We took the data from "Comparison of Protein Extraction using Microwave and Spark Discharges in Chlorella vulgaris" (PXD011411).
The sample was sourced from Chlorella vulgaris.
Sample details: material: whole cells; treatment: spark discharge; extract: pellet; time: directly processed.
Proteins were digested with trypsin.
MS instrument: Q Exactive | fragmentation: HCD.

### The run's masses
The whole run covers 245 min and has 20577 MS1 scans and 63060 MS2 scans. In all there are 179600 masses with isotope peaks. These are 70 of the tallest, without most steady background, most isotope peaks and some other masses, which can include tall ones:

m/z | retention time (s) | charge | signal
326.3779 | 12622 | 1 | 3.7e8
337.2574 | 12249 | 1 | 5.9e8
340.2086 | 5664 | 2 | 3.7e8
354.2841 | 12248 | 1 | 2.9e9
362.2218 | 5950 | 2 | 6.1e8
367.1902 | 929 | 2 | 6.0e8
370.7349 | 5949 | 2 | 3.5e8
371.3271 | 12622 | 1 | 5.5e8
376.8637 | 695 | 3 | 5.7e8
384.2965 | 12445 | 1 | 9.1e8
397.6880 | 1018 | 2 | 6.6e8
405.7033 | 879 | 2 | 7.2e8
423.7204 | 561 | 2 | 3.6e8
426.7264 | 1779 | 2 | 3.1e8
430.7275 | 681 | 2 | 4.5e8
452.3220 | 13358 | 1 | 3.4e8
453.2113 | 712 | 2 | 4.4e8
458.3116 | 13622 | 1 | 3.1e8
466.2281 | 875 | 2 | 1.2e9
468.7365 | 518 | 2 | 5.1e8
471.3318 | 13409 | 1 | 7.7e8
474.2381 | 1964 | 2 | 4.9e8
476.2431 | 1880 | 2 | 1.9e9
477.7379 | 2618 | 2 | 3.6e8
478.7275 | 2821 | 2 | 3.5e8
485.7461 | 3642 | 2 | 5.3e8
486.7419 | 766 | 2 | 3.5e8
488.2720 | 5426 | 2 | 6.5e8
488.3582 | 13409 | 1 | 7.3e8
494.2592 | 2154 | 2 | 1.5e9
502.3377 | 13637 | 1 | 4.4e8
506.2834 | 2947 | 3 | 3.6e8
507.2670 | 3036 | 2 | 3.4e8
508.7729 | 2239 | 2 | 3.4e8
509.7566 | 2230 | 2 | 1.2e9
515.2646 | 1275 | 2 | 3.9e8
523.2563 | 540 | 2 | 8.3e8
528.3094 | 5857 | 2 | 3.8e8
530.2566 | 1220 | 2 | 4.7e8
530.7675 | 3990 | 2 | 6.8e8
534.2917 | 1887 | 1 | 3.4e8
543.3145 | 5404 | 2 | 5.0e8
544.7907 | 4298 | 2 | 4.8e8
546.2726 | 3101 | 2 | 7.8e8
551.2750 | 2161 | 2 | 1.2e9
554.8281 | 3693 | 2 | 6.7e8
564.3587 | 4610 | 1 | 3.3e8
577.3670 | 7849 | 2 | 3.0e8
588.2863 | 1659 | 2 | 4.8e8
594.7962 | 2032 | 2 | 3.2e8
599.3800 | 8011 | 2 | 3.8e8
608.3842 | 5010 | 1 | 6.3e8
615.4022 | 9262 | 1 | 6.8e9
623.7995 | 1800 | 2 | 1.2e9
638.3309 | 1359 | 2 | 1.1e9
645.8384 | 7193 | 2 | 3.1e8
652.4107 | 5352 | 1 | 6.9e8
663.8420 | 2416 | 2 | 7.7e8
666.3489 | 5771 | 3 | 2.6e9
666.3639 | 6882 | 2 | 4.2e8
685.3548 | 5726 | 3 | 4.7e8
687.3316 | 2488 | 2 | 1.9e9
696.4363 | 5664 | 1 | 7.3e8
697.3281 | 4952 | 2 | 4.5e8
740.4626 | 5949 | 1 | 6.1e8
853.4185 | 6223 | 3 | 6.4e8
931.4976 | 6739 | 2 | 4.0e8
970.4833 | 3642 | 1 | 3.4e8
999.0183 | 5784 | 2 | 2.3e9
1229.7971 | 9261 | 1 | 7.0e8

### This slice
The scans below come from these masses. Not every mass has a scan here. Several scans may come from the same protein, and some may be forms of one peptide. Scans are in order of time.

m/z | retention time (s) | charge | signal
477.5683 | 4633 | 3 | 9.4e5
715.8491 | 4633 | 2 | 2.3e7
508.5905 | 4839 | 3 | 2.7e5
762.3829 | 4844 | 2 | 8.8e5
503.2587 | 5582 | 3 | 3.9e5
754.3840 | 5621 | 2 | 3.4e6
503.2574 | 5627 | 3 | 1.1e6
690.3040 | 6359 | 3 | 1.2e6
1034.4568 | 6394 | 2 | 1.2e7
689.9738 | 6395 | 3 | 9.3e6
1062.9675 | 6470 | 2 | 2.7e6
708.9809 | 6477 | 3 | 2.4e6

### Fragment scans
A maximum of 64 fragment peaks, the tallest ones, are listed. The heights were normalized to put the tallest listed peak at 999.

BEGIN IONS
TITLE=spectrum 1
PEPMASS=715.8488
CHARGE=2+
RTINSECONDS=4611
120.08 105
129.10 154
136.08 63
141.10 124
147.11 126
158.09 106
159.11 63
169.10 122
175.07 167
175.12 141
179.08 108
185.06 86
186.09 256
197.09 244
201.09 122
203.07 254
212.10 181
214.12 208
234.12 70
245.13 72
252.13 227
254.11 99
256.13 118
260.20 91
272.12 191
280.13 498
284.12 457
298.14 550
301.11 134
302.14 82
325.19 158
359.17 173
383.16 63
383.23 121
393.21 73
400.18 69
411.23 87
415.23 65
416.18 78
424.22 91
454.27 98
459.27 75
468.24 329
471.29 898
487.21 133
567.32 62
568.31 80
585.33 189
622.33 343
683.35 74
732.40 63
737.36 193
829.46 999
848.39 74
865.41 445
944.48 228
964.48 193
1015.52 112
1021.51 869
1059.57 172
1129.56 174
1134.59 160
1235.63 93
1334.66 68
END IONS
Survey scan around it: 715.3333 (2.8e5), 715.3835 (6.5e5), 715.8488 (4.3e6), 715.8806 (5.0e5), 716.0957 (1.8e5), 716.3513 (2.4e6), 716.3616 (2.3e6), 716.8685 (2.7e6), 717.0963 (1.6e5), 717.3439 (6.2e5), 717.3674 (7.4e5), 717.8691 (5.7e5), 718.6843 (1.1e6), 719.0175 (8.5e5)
Possible peptides: {"DSVNADPFNPNLK": "99%"}
Peak assignments: 147.11 [y1] | 260.20 [y2] | 471.29 [y4] | 585.33 [y5] | 732.40 [y6] | 829.46 [y7] | 415.23 [y7^2] | 944.48 [y8] | 1015.52 [y9] | 1129.56 [y10] | 203.07 [b2] | 302.14 [b3] | 416.18 [b4] | 487.21 [b5] | 129.10 [y1-H2O] | 454.27 [y4-NH3] | 568.31 [y5-NH3] | 185.06 [b2-H2O] | 284.12 [b3-H2O] | 175.07 [a2] | 301.11 [NAD internal] | 325.19 [PNL internal] | 359.17 [PFN internal] | 400.18 [VNAD internal] | 683.35 [PFNPNL internal] | 120.08 [imm F]

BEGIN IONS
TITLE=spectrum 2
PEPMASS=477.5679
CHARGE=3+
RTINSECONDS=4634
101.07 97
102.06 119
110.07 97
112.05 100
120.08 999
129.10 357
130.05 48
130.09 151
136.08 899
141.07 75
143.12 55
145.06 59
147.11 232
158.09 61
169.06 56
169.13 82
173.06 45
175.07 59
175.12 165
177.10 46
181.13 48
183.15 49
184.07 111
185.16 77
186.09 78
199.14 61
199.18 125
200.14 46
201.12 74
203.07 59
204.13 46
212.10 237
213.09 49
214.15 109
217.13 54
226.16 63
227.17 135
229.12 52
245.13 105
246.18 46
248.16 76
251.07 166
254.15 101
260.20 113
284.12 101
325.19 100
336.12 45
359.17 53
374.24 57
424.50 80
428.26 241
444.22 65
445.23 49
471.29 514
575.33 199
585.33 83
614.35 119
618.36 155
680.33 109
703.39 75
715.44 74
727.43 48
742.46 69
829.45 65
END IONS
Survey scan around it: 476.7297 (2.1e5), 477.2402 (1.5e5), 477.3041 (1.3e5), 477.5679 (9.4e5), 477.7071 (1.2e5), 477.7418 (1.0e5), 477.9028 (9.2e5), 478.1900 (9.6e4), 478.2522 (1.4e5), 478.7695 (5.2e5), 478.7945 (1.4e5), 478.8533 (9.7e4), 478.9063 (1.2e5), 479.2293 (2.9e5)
The same neutral mass as scan 1, at another charge and at about the same time. The peaks in common include that scan's b2, y1, y2, y4, y5 and y7.
Possible peptides: {"DSVNADPFNPNLK": "99%"}
Peak assignments: 147.11 [y1] | 260.20 [y2] | 374.24 [y3] | 471.29 [y4] | 585.33 [y5] | 829.45 [y7] | 203.07 [b2] | 129.10 [y1-H2O] | 130.09 [y1-NH3] | 284.12 [b3-H2O] | 175.07 [a2] | 325.19 [PNL internal] | 359.17 [PFN internal] | 120.08 [imm F]

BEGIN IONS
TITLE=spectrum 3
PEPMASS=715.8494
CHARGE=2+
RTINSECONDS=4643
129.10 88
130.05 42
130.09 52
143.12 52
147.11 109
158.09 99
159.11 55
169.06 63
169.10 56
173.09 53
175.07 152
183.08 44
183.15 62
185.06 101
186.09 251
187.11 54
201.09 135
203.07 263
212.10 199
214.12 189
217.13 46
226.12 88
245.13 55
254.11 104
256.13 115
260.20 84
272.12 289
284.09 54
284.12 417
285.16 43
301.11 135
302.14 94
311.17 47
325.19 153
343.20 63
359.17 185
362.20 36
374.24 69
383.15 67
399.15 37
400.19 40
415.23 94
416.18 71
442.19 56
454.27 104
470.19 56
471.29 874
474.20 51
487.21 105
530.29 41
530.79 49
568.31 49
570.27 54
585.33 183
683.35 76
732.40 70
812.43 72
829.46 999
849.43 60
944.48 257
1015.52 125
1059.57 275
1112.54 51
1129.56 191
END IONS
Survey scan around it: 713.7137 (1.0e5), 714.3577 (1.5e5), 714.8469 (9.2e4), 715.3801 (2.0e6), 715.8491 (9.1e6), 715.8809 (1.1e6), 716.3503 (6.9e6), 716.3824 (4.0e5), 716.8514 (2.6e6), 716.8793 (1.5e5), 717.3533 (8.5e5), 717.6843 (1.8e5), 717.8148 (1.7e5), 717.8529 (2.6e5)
Same precursor as scan 1. The peaks in common include scan 1's y4, y5, y6, y7, y7^2, y8, y9 and y10.
Possible peptides: {"DSVNADPFNPNLK": "99%"}
Peak assignments: 147.11 [y1] | 260.20 [y2] | 374.24 [y3] | 471.29 [y4] | 585.33 [y5] | 732.40 [y6] | 829.46 [y7] | 415.23 [y7^2] | 944.48 [y8] | 1015.52 [y9] | 1129.56 [y10] | 203.07 [b2] | 302.14 [b3] | 416.18 [b4] | 487.21 [b5] | 129.10 [y1-H2O] | 130.09 [y1-NH3] | 454.27 [y4-NH3] | 568.31 [y5-NH3] | 812.43 [y7-NH3] | 1112.54 [y10-NH3] | 185.06 [b2-H2O] | 284.12 [b3-H2O] | 399.15 [b4-NH3] | 470.19 [b5-NH3] | 175.07 [a2] | 158.09 [NA-CO internal] | 159.11 [SV-CO internal] | 169.10 [SV-H2O internal] | 186.09 [NA internal] | 187.11 [SV internal] | 212.10 [NP internal] | 214.12 [VN internal] | 217.13 [PF-CO internal] | 245.13 [PF internal] | 285.16 [VNA internal] | 301.11 [NAD internal] | 325.19 [PNL internal] | 359.17 [PFN internal] | 474.20 [DPFN internal] | 570.27 [PFNPN internal] | 683.35 [PFNPNL internal]

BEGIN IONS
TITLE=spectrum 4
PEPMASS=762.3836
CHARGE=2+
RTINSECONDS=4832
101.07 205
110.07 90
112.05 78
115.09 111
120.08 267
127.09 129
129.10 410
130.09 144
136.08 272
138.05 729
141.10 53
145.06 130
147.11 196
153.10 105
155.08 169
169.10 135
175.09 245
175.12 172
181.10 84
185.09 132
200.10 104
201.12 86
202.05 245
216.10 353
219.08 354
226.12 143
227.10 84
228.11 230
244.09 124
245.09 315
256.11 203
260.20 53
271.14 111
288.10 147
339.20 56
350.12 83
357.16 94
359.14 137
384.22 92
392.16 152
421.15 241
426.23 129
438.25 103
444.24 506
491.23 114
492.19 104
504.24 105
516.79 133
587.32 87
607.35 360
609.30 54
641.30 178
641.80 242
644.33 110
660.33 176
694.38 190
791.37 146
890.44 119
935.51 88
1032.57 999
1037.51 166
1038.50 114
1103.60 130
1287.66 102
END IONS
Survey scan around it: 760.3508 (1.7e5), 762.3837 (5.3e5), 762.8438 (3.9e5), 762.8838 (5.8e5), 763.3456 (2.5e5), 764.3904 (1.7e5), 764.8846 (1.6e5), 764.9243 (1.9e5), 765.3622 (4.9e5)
Possible peptides: {"AM[Oxidation]W[Oxidation]APGALSPSYLK": "90%"}
Peak assignments: 147.11 [y1] | 260.20 [y2] | 607.35 [y5] | 694.38 [y6] | 935.51 [y9] | 1032.57 [y10] | 516.79 [y10^2] | 1103.60 [y11] | 219.08 [b2] | 421.15 [b3] | 492.19 [b4] | 129.10 [y1-H2O] | 130.09 [y1-NH3] | 1287.66 [y12-H2O] | 644.33 [y12-H2O^2] | 155.08 [b2-CH4SO] | 357.16 [b3-CH4SO] | 1037.51 [b11-CH4SO] | 226.12 [APG internal] | 339.20 [PGAL internal] | 426.23 [PGALS internal] | 136.08 [imm Y]

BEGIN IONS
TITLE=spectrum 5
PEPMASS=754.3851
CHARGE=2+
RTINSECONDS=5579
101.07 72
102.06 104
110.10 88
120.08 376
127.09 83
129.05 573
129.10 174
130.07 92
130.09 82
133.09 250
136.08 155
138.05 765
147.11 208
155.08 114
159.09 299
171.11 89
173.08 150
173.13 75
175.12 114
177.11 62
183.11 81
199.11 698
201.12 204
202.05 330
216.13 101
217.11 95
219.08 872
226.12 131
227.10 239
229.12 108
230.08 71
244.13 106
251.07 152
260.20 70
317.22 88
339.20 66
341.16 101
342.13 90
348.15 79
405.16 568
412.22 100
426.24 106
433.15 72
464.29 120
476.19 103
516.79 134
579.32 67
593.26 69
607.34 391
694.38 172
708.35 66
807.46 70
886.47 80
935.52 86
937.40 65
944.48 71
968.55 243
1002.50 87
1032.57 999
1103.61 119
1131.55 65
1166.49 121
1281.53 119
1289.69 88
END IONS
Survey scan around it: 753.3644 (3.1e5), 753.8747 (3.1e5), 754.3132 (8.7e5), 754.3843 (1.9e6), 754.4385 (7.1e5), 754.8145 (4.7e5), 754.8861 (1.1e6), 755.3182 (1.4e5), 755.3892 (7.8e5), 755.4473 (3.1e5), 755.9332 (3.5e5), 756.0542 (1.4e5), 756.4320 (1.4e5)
Compared with scan 4, the neutral mass is about 16.00 Da lighter. The peaks in common include scan 4's y1, y2, y5, y6, y9, y10, y10^2 and y11. Shifted by that mass: that scan's b3 to 405.16, b4 to 476.19.
Possible peptides: {"AM[Oxidation]WAPGALSPSYLK": "99%"}
Peak assignments: 147.11 [y1] | 260.20 [y2] | 607.34 [y5] | 694.38 [y6] | 807.46 [y7] | 935.52 [y9] | 1032.57 [y10] | 516.79 [y10^2] | 1103.61 [y11] | 1289.69 [y12] | 219.08 [b2] | 405.16 [b3] | 476.19 [b4] | 129.10 [y1-H2O] | 130.09 [y1-NH3] | 155.08 [b2-CH4SO] | 341.16 [b3-CH4SO] | 226.12 [APG internal] | 339.20 [PGAL internal] | 348.15 [PSY internal] | 426.24 [PGALS internal] | 136.08 [imm Y] | 159.09 [imm W]

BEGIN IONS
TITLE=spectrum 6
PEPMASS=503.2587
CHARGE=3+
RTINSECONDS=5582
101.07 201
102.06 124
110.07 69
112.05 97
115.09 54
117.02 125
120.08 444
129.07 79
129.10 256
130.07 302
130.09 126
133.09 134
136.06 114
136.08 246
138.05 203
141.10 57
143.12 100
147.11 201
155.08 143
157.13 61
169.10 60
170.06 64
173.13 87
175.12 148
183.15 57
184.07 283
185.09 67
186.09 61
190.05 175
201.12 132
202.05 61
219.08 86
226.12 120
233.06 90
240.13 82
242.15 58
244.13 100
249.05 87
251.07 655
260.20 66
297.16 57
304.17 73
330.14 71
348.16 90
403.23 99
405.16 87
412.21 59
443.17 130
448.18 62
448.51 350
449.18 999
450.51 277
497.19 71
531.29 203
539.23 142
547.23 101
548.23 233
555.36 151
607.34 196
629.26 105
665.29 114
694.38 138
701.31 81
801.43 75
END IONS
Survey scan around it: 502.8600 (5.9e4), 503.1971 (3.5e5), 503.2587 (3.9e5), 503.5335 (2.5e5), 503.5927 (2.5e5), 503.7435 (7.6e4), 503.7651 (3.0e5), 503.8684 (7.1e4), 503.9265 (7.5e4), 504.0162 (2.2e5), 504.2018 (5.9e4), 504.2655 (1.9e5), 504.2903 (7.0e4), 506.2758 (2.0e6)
The same neutral mass as scan 5, at another charge and at about the same time. Recurring here: that scan's b2, b3, y1, y2, y5 and y6.
Possible peptides: {"AM[Oxidation]WAPGALSPSYLK": "90%"}
Peak assignments: 147.11 [y1] | 260.20 [y2] | 607.34 [y5] | 304.17 [y5^2] | 694.38 [y6] | 219.08 [b2] | 405.16 [b3] | 701.31 [b7] | 129.10 [y1-H2O] | 130.09 [y1-NH3] | 155.08 [b2-CH4SO] | 136.08 [imm Y]

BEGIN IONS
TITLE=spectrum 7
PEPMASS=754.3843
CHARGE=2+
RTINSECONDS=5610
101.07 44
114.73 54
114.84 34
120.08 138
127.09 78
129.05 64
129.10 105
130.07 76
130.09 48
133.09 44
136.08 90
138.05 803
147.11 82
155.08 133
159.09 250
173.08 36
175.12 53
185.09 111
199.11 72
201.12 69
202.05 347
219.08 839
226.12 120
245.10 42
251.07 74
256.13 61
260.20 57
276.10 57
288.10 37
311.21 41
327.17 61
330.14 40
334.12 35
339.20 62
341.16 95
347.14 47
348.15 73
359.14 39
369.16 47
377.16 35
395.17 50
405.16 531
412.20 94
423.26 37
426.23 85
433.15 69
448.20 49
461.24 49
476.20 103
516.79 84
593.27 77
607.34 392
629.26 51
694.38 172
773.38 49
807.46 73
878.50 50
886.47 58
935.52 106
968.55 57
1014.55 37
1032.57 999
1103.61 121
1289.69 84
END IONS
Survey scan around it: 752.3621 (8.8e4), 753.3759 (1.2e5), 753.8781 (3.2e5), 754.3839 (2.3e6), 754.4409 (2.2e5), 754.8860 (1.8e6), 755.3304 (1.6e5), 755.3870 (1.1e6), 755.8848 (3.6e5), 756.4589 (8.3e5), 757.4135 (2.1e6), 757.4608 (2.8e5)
Same neutral mass as scan 6, at another charge and at about the same time. Recurring here: scan 6's b2, b3, y1, y2, y5 and y6.
Possible peptides: {"AM[Oxidation]WAPGALSPSYLK": "99%"}
Peak assignments: 147.11 [y1] | 260.20 [y2] | 423.26 [y3] | 607.34 [y5] | 694.38 [y6] | 807.46 [y7] | 878.50 [y8] | 935.52 [y9] | 1032.57 [y10] | 516.79 [y10^2] | 1103.61 [y11] | 1289.69 [y12] | 219.08 [b2] | 405.16 [b3] | 476.20 [b4] | 129.10 [y1-H2O] | 130.09 [y1-NH3] | 155.08 [b2-CH4SO] | 341.16 [b3-CH4SO] | 412.20 [b4-CH4SO] | 377.16 [a3] | 448.20 [a4] | 185.09 [SP internal] | 201.12 [LS internal] | 226.12 [APG internal] | 330.14 [PSY-H2O internal] | 334.12 [M[Oxidation]W internal] | 339.20 [PGAL internal] | 348.15 [PSY internal] | 426.23 [PGALS internal] | 461.24 [PSYL internal] | 136.08 [imm Y] | 159.09 [imm W]

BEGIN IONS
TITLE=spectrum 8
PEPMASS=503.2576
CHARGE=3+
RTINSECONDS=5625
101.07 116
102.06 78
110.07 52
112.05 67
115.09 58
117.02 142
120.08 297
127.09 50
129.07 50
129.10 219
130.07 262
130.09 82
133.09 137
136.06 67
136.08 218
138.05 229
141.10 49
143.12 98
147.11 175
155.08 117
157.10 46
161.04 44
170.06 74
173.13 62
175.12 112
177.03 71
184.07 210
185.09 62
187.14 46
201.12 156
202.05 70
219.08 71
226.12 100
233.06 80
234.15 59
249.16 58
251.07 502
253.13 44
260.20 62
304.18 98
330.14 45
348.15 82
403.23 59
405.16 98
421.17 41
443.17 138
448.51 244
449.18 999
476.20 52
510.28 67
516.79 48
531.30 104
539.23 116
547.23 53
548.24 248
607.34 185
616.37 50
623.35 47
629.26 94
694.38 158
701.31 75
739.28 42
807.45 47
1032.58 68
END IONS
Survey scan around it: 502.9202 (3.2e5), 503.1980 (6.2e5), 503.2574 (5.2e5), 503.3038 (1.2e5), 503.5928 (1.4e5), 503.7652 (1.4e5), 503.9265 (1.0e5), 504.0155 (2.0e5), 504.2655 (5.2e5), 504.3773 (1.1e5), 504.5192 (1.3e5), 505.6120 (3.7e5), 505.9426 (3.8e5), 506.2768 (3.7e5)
The same neutral mass as scan 7, at another charge and at about the same time. Shared peaks include scan 7's b3, b4, y1, y2, y5, y6, y10 and y10^2.
Possible peptides: {"AM[Oxidation]WAPGALSPSYLK": "99%"}
Peak assignments: 147.11 [y1] | 260.20 [y2] | 607.34 [y5] | 304.18 [y5^2] | 694.38 [y6] | 1032.58 [y10] | 516.79 [y10^2] | 219.08 [b2] | 405.16 [b3] | 476.20 [b4] | 701.31 [b7] | 129.10 [y1-H2O] | 130.09 [y1-NH3] | 155.08 [b2-CH4SO] | 136.08 [imm Y]

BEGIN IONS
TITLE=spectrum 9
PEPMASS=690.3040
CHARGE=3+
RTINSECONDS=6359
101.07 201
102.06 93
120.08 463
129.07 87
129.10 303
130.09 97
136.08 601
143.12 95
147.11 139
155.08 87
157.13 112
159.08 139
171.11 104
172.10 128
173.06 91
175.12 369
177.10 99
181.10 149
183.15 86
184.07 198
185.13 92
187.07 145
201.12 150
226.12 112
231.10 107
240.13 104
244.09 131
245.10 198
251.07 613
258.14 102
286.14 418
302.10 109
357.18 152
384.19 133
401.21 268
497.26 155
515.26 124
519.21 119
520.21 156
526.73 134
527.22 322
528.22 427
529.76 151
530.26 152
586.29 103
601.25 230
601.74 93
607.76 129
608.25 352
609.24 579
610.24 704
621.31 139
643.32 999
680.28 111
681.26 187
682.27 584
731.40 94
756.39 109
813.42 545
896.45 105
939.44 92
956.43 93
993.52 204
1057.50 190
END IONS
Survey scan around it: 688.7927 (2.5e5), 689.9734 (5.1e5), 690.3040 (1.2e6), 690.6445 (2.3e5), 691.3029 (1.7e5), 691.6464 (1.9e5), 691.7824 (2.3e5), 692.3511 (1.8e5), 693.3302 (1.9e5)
Possible peptides: {"GDLAGDYGFDPM[Oxidation]GLGANPER via the M+1 peak": "90%"}
Peak assignments: 175.12 [y1] | 401.21 [y3] | 515.26 [y4] | 586.29 [y5] | 643.32 [y6] | 756.39 [y7] | 813.42 [y8] | 1057.50 [y10] | 173.06 [b2] | 286.14 [b3] | 357.18 [b4] | 384.19 [y3-NH3] | 258.14 [a3] | 244.09 [AGD internal] | 102.06 [imm E] | 120.08 [imm F] | 136.08 [imm Y]

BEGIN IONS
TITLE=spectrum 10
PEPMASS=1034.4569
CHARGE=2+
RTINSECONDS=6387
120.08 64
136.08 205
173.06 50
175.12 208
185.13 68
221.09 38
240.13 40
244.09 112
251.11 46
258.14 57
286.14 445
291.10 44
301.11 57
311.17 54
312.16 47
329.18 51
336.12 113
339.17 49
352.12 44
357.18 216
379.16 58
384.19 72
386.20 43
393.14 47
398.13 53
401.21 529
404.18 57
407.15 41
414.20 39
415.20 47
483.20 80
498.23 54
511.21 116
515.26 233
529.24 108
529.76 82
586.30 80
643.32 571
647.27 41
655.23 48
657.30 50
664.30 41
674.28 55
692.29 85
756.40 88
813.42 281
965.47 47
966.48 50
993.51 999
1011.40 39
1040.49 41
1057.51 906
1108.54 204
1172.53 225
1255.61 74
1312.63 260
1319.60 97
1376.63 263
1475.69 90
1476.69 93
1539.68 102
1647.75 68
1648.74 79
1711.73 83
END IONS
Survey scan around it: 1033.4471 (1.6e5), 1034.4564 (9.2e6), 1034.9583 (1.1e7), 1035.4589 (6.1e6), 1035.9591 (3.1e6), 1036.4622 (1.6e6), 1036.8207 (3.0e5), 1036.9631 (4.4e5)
Possible peptides: {"GDLAGDYGFDPM[Oxidation]GLGANPER": "99%"}
Peak assignments: 175.12 [y1] | 401.21 [y3] | 515.26 [y4] | 586.30 [y5] | 643.32 [y6] | 756.40 [y7] | 813.42 [y8] | 1057.51 [y10] | 1172.53 [y11] | 1319.60 [y12] | 1376.63 [y13] | 1539.68 [y14] | 1711.73 [y16] | 173.06 [b2] | 286.14 [b3] | 357.18 [b4] | 414.20 [b5] | 692.29 [b7] | 1011.40 [b10] | 384.19 [y3-NH3] | 498.23 [y4-NH3] | 993.51 [y10-CH4SO] | 1108.54 [y11-CH4SO] | 1255.61 [y12-CH4SO] | 1312.63 [y13-CH4SO] | 1475.69 [y14-CH4SO] | 1647.75 [y16-CH4SO] | 339.17 [b4-H2O] | 511.21 [b6-H2O] | 674.28 [b7-H2O] | 258.14 [a3] | 329.18 [a4] | 386.20 [a5] | 664.30 [a7] | 185.13 [LA internal] | 221.09 [YG internal] | 244.09 [AGD internal] | 336.12 [GDY internal] | 393.14 [GDYG internal] | 407.15 [AGDY internal] | 415.20 [PM[Oxidation]GL internal] | 120.08 [imm F] | 136.08 [imm Y] | 1476.69 [y14-CH4SO M+1] | 1648.74 [y16-CH4SO M+1]

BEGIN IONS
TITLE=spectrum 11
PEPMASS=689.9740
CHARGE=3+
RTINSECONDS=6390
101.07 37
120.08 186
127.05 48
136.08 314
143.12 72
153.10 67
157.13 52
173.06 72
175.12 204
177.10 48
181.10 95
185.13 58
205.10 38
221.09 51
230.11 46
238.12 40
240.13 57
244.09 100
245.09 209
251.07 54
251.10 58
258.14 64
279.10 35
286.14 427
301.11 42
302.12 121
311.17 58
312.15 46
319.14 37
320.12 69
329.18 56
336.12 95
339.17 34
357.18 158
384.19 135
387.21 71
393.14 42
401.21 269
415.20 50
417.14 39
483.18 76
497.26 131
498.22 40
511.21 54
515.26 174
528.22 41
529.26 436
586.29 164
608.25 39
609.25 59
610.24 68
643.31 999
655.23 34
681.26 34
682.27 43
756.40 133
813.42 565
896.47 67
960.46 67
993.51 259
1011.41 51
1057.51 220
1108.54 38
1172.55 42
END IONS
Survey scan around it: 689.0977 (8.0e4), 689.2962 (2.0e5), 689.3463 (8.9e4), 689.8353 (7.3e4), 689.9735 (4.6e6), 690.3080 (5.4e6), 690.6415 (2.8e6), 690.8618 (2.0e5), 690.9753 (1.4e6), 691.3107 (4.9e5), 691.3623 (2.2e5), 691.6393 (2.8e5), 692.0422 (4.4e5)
The same neutral mass as scan 10, in a different charge state and at about the same time. Recurring here: that scan's y1, y3, y4, y5, y6, y7, y8 and y10.
Possible peptides: {"GDLAGDYGFDPM[Oxidation]GLGANPER": "99%"}
Peak assignments: 175.12 [y1] | 401.21 [y3] | 515.26 [y4] | 586.29 [y5] | 643.31 [y6] | 756.40 [y7] | 813.42 [y8] | 960.46 [y9] | 1057.51 [y10] | 529.26 [y10^2] | 173.06 [b2] | 286.14 [b3] | 357.18 [b4] | 1011.41 [b10] | 384.19 [y3-NH3] | 993.51 [y10-CH4SO] | 497.26 [y10-CH4SO^2] | 1108.54 [y11-CH4SO] | 339.17 [b4-H2O] | 511.21 [b6-H2O] | 258.14 [a3] | 329.18 [a4] | 157.13 [LA-CO internal] | 177.10 [GF-CO internal] | 185.13 [LA internal] | 205.10 [GF internal] | 221.09 [YG internal] | 244.09 [AGD internal] | 245.09 [PM[Oxidation] internal] | 251.10 [DY-CO internal] | 279.10 [DY internal] | 302.12 [PM[Oxidation]G internal] | 320.12 [GFD internal] | 336.12 [GDY internal] | 393.14 [GDYG internal] | 415.20 [PM[Oxidation]GL internal] | 417.14 [DPM[Oxidation]G internal] | 120.08 [imm F] | 136.08 [imm Y]

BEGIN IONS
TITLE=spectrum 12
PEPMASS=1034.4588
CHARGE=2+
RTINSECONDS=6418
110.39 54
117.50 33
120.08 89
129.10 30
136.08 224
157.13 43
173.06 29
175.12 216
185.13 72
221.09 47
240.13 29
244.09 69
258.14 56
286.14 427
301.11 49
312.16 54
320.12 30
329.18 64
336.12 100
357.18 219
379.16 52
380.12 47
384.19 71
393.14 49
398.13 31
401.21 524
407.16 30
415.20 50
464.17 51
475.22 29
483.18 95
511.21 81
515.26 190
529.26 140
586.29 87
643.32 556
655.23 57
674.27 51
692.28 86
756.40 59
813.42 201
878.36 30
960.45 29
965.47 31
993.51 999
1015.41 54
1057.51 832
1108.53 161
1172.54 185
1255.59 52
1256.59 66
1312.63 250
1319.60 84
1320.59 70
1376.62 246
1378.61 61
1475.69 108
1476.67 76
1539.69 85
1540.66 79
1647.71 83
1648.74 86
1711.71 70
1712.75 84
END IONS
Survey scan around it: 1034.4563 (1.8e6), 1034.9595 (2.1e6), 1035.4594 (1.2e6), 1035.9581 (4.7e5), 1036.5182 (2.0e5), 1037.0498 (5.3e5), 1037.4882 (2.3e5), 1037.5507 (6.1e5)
Same neutral mass as scan 11, in a different charge state and at about the same time. Recurring here: scan 11's y4, y5, y6, y7, y8, y9, y10 and y10^2.
Possible peptides: {"GDLAGDYGFDPM[Oxidation]GLGANPER": "99%"}
Peak assignments: 175.12 [y1] | 401.21 [y3] | 515.26 [y4] | 586.29 [y5] | 643.32 [y6] | 756.40 [y7] | 813.42 [y8] | 960.45 [y9] | 1057.51 [y10] | 529.26 [y10^2] | 1172.54 [y11] | 1319.60 [y12] | 1376.62 [y13] | 1539.69 [y14] | 173.06 [b2] | 286.14 [b3] | 357.18 [b4] | 692.28 [b7] | 384.19 [y3-NH3] | 993.51 [y10-CH4SO] | 1108.53 [y11-CH4SO] | 1312.63 [y13-CH4SO] | 1475.69 [y14-CH4SO] | 511.21 [b6-H2O] | 674.27 [b7-H2O] | 878.36 [b9-H2O] | 258.14 [a3] | 329.18 [a4] | 157.13 [LA-CO internal] | 185.13 [LA internal] | 221.09 [YG internal] | 244.09 [AGD internal] | 320.12 [GFD internal] | 336.12 [GDY internal] | 393.14 [GDYG internal] | 407.16 [AGDY internal] | 415.20 [PM[Oxidation]GL internal] | 120.08 [imm F] | 136.08 [imm Y]

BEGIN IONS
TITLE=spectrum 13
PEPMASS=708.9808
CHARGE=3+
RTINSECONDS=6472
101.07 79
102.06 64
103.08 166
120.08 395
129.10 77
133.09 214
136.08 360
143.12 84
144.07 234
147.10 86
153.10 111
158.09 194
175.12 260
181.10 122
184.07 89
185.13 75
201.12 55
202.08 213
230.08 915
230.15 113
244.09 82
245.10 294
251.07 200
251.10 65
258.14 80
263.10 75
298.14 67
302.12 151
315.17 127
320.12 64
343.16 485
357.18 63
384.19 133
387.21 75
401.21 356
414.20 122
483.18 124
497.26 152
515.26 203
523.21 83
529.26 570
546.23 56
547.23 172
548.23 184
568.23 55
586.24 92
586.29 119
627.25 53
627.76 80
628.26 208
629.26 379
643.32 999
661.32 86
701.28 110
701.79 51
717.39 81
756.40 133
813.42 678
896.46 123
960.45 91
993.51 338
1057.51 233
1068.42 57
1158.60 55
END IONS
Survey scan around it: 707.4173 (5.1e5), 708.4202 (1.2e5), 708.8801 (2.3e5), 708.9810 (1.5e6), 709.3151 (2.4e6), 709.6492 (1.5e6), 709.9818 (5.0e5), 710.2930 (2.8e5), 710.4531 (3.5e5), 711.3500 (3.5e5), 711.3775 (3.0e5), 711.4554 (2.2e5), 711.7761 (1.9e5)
Compared with scan 12, the neutral mass is about 57.02 Da heavier. Shared peaks include scan 12's y4, y5, y6, y7, y8, y9, y10 and y10^2. Moved by the same mass: scan 12's b2 to 230.08, b3 to 343.16, b4 to 414.20.
Possible peptides: {"[Carbamidomethyl]-GDLAGDYGFDPM[Oxidation]GLGANPER": "75%"}
Peak assignments: 175.12 [y1] | 401.21 [y3] | 515.26 [y4] | 586.29 [y5] | 643.32 [y6] | 756.40 [y7] | 813.42 [y8] | 960.45 [y9] | 1057.51 [y10] | 529.26 [y10^2] | 230.08 [b2] | 343.16 [b3] | 414.20 [b4] | 586.24 [b6] | 1068.42 [b10] | 158.09 [y1-NH3] | 384.19 [y3-NH3] | 896.46 [y9-CH4SO] | 993.51 [y10-CH4SO] | 497.26 [y10-CH4SO^2] | 568.23 [b6-H2O] | 202.08 [a2] | 315.17 [a3] | 185.13 [LA internal] | 244.09 [AGD internal] | 245.10 [PM[Oxidation] internal] | 263.10 [FD internal] | 302.12 [PM[Oxidation]G internal] | 320.12 [GFD internal] | 357.18 [DLAG internal] | 483.18 [DYGF internal] | 102.06 [imm E] | 120.08 [imm F] | 136.08 [imm Y]

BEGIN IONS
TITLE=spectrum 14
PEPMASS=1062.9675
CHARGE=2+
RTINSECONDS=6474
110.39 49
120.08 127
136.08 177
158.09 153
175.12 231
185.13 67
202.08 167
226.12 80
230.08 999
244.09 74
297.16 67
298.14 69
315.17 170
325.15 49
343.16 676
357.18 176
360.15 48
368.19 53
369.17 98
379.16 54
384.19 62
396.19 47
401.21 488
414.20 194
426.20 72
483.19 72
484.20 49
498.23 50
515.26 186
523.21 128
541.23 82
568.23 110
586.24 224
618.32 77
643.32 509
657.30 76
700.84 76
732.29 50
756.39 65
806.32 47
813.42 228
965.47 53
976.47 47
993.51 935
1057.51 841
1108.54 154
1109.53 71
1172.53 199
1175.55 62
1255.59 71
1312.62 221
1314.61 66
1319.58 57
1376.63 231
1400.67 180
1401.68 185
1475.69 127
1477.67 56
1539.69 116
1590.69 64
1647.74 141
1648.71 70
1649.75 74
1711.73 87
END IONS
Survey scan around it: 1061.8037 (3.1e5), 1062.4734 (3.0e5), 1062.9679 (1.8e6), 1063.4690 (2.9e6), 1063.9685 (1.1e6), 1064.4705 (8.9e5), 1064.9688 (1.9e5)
Compared with scan 12, this peptide measures about 57.02 Da heavier. Shared peaks include that scan's y6, y7, y8, y10, y11, y12, y13 and y14. Moved by the same mass: that scan's b2 to 230.08, b3 to 343.16, b4 to 414.20.
Possible peptides: {"[Carbamidomethyl]-GDLAGDYGFDPM[Oxidation]GLGANPER": "65%", "GD[Carbamidomethyl]LAGDYGFDPM[Oxidation]GLGANPER": "5%"}
The peaks do not settle the modification site.
Peak assignments under the best match: 175.12 [y1] | 401.21 [y3] | 515.26 [y4] | 643.32 [y6] | 756.39 [y7] | 813.42 [y8] | 1057.51 [y10] | 1172.53 [y11] | 1319.58 [y12] | 1376.63 [y13] | 1539.69 [y14] | 1711.73 [y16] | 230.08 [b2] | 343.16 [b3] | 414.20 [b4] | 586.24 [b6] | 806.32 [b8] | 158.09 [y1-NH3] | 384.19 [y3-NH3] | 498.23 [y4-NH3] | 993.51 [y10-CH4SO] | 1108.54 [y11-CH4SO] | 1312.62 [y13-CH4SO] | 1475.69 [y14-CH4SO] | 1647.74 [y16-CH4SO] | 325.15 [b3-H2O] | 396.19 [b4-H2O] | 568.23 [b6-H2O] | 202.08 [a2] | 315.17 [a3] | 185.13 [LA internal] | 244.09 [AGD internal] | 357.18 [DLAG internal] | 360.15 [FDP internal] | 483.19 [DYGF internal] | 120.08 [imm F] | 136.08 [imm Y]

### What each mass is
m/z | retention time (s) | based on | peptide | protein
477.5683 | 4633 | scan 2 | DSVNADPFNPNLK | Chlorophyll a-b binding protein, chloroplastic (A0A9D4TRC3)
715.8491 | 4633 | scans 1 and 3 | DSVNADPFNPNLK | Chlorophyll a-b binding protein, chloroplastic (A0A9D4TRC3)
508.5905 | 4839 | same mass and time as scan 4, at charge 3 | AM[Oxidation]W[Oxidation]APGALSPSYLK | Chlorophyll a-b binding protein, chloroplastic (A0A9D4TRC3)
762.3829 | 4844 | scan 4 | AM[Oxidation]W[Oxidation]APGALSPSYLK | Chlorophyll a-b binding protein, chloroplastic (A0A9D4TRC3)
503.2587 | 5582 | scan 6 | AM[Oxidation]WAPGALSPSYLK | Chlorophyll a-b binding protein, chloroplastic (A0A9D4TRC3)
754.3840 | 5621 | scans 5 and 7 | AM[Oxidation]WAPGALSPSYLK | Chlorophyll a-b binding protein, chloroplastic (A0A9D4TRC3)
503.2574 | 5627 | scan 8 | AM[Oxidation]WAPGALSPSYLK | Chlorophyll a-b binding protein, chloroplastic (A0A9D4TRC3)
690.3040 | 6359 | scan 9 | GDLAGDYGFDPM[Oxidation]GLGANPER via the M+1 peak | Chlorophyll a-b binding protein, chloroplastic (A0A9D4TRC3)
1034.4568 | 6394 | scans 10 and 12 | GDLAGDYGFDPM[Oxidation]GLGANPER | Chlorophyll a-b binding protein, chloroplastic (A0A9D4TRC3)
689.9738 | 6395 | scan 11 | GDLAGDYGFDPM[Oxidation]GLGANPER | Chlorophyll a-b binding protein, chloroplastic (A0A9D4TRC3)
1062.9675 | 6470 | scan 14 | [Carbamidomethyl]-GDLAGDYGFDPM[Oxidation]GLGANPER (uncertain) | Chlorophyll a-b binding protein, chloroplastic (A0A9D4TRC3), if the peptide is right
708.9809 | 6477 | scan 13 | [Carbamidomethyl]-GDLAGDYGFDPM[Oxidation]GLGANPER (uncertain) | Chlorophyll a-b binding protein, chloroplastic (A0A9D4TRC3), if the peptide is right

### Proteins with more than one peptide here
- Scans 1, 2, 3, 4, 5, 6, 7, 8, 9, 10, 11 and 12: 3 peptides of Chlorophyll a-b binding protein, chloroplastic (D9Q98_003933, A0A9D4TRC3). These scans cover residues 38-71 and 150-162 of its 264 residues. Scans 13 and 14 may belong here too.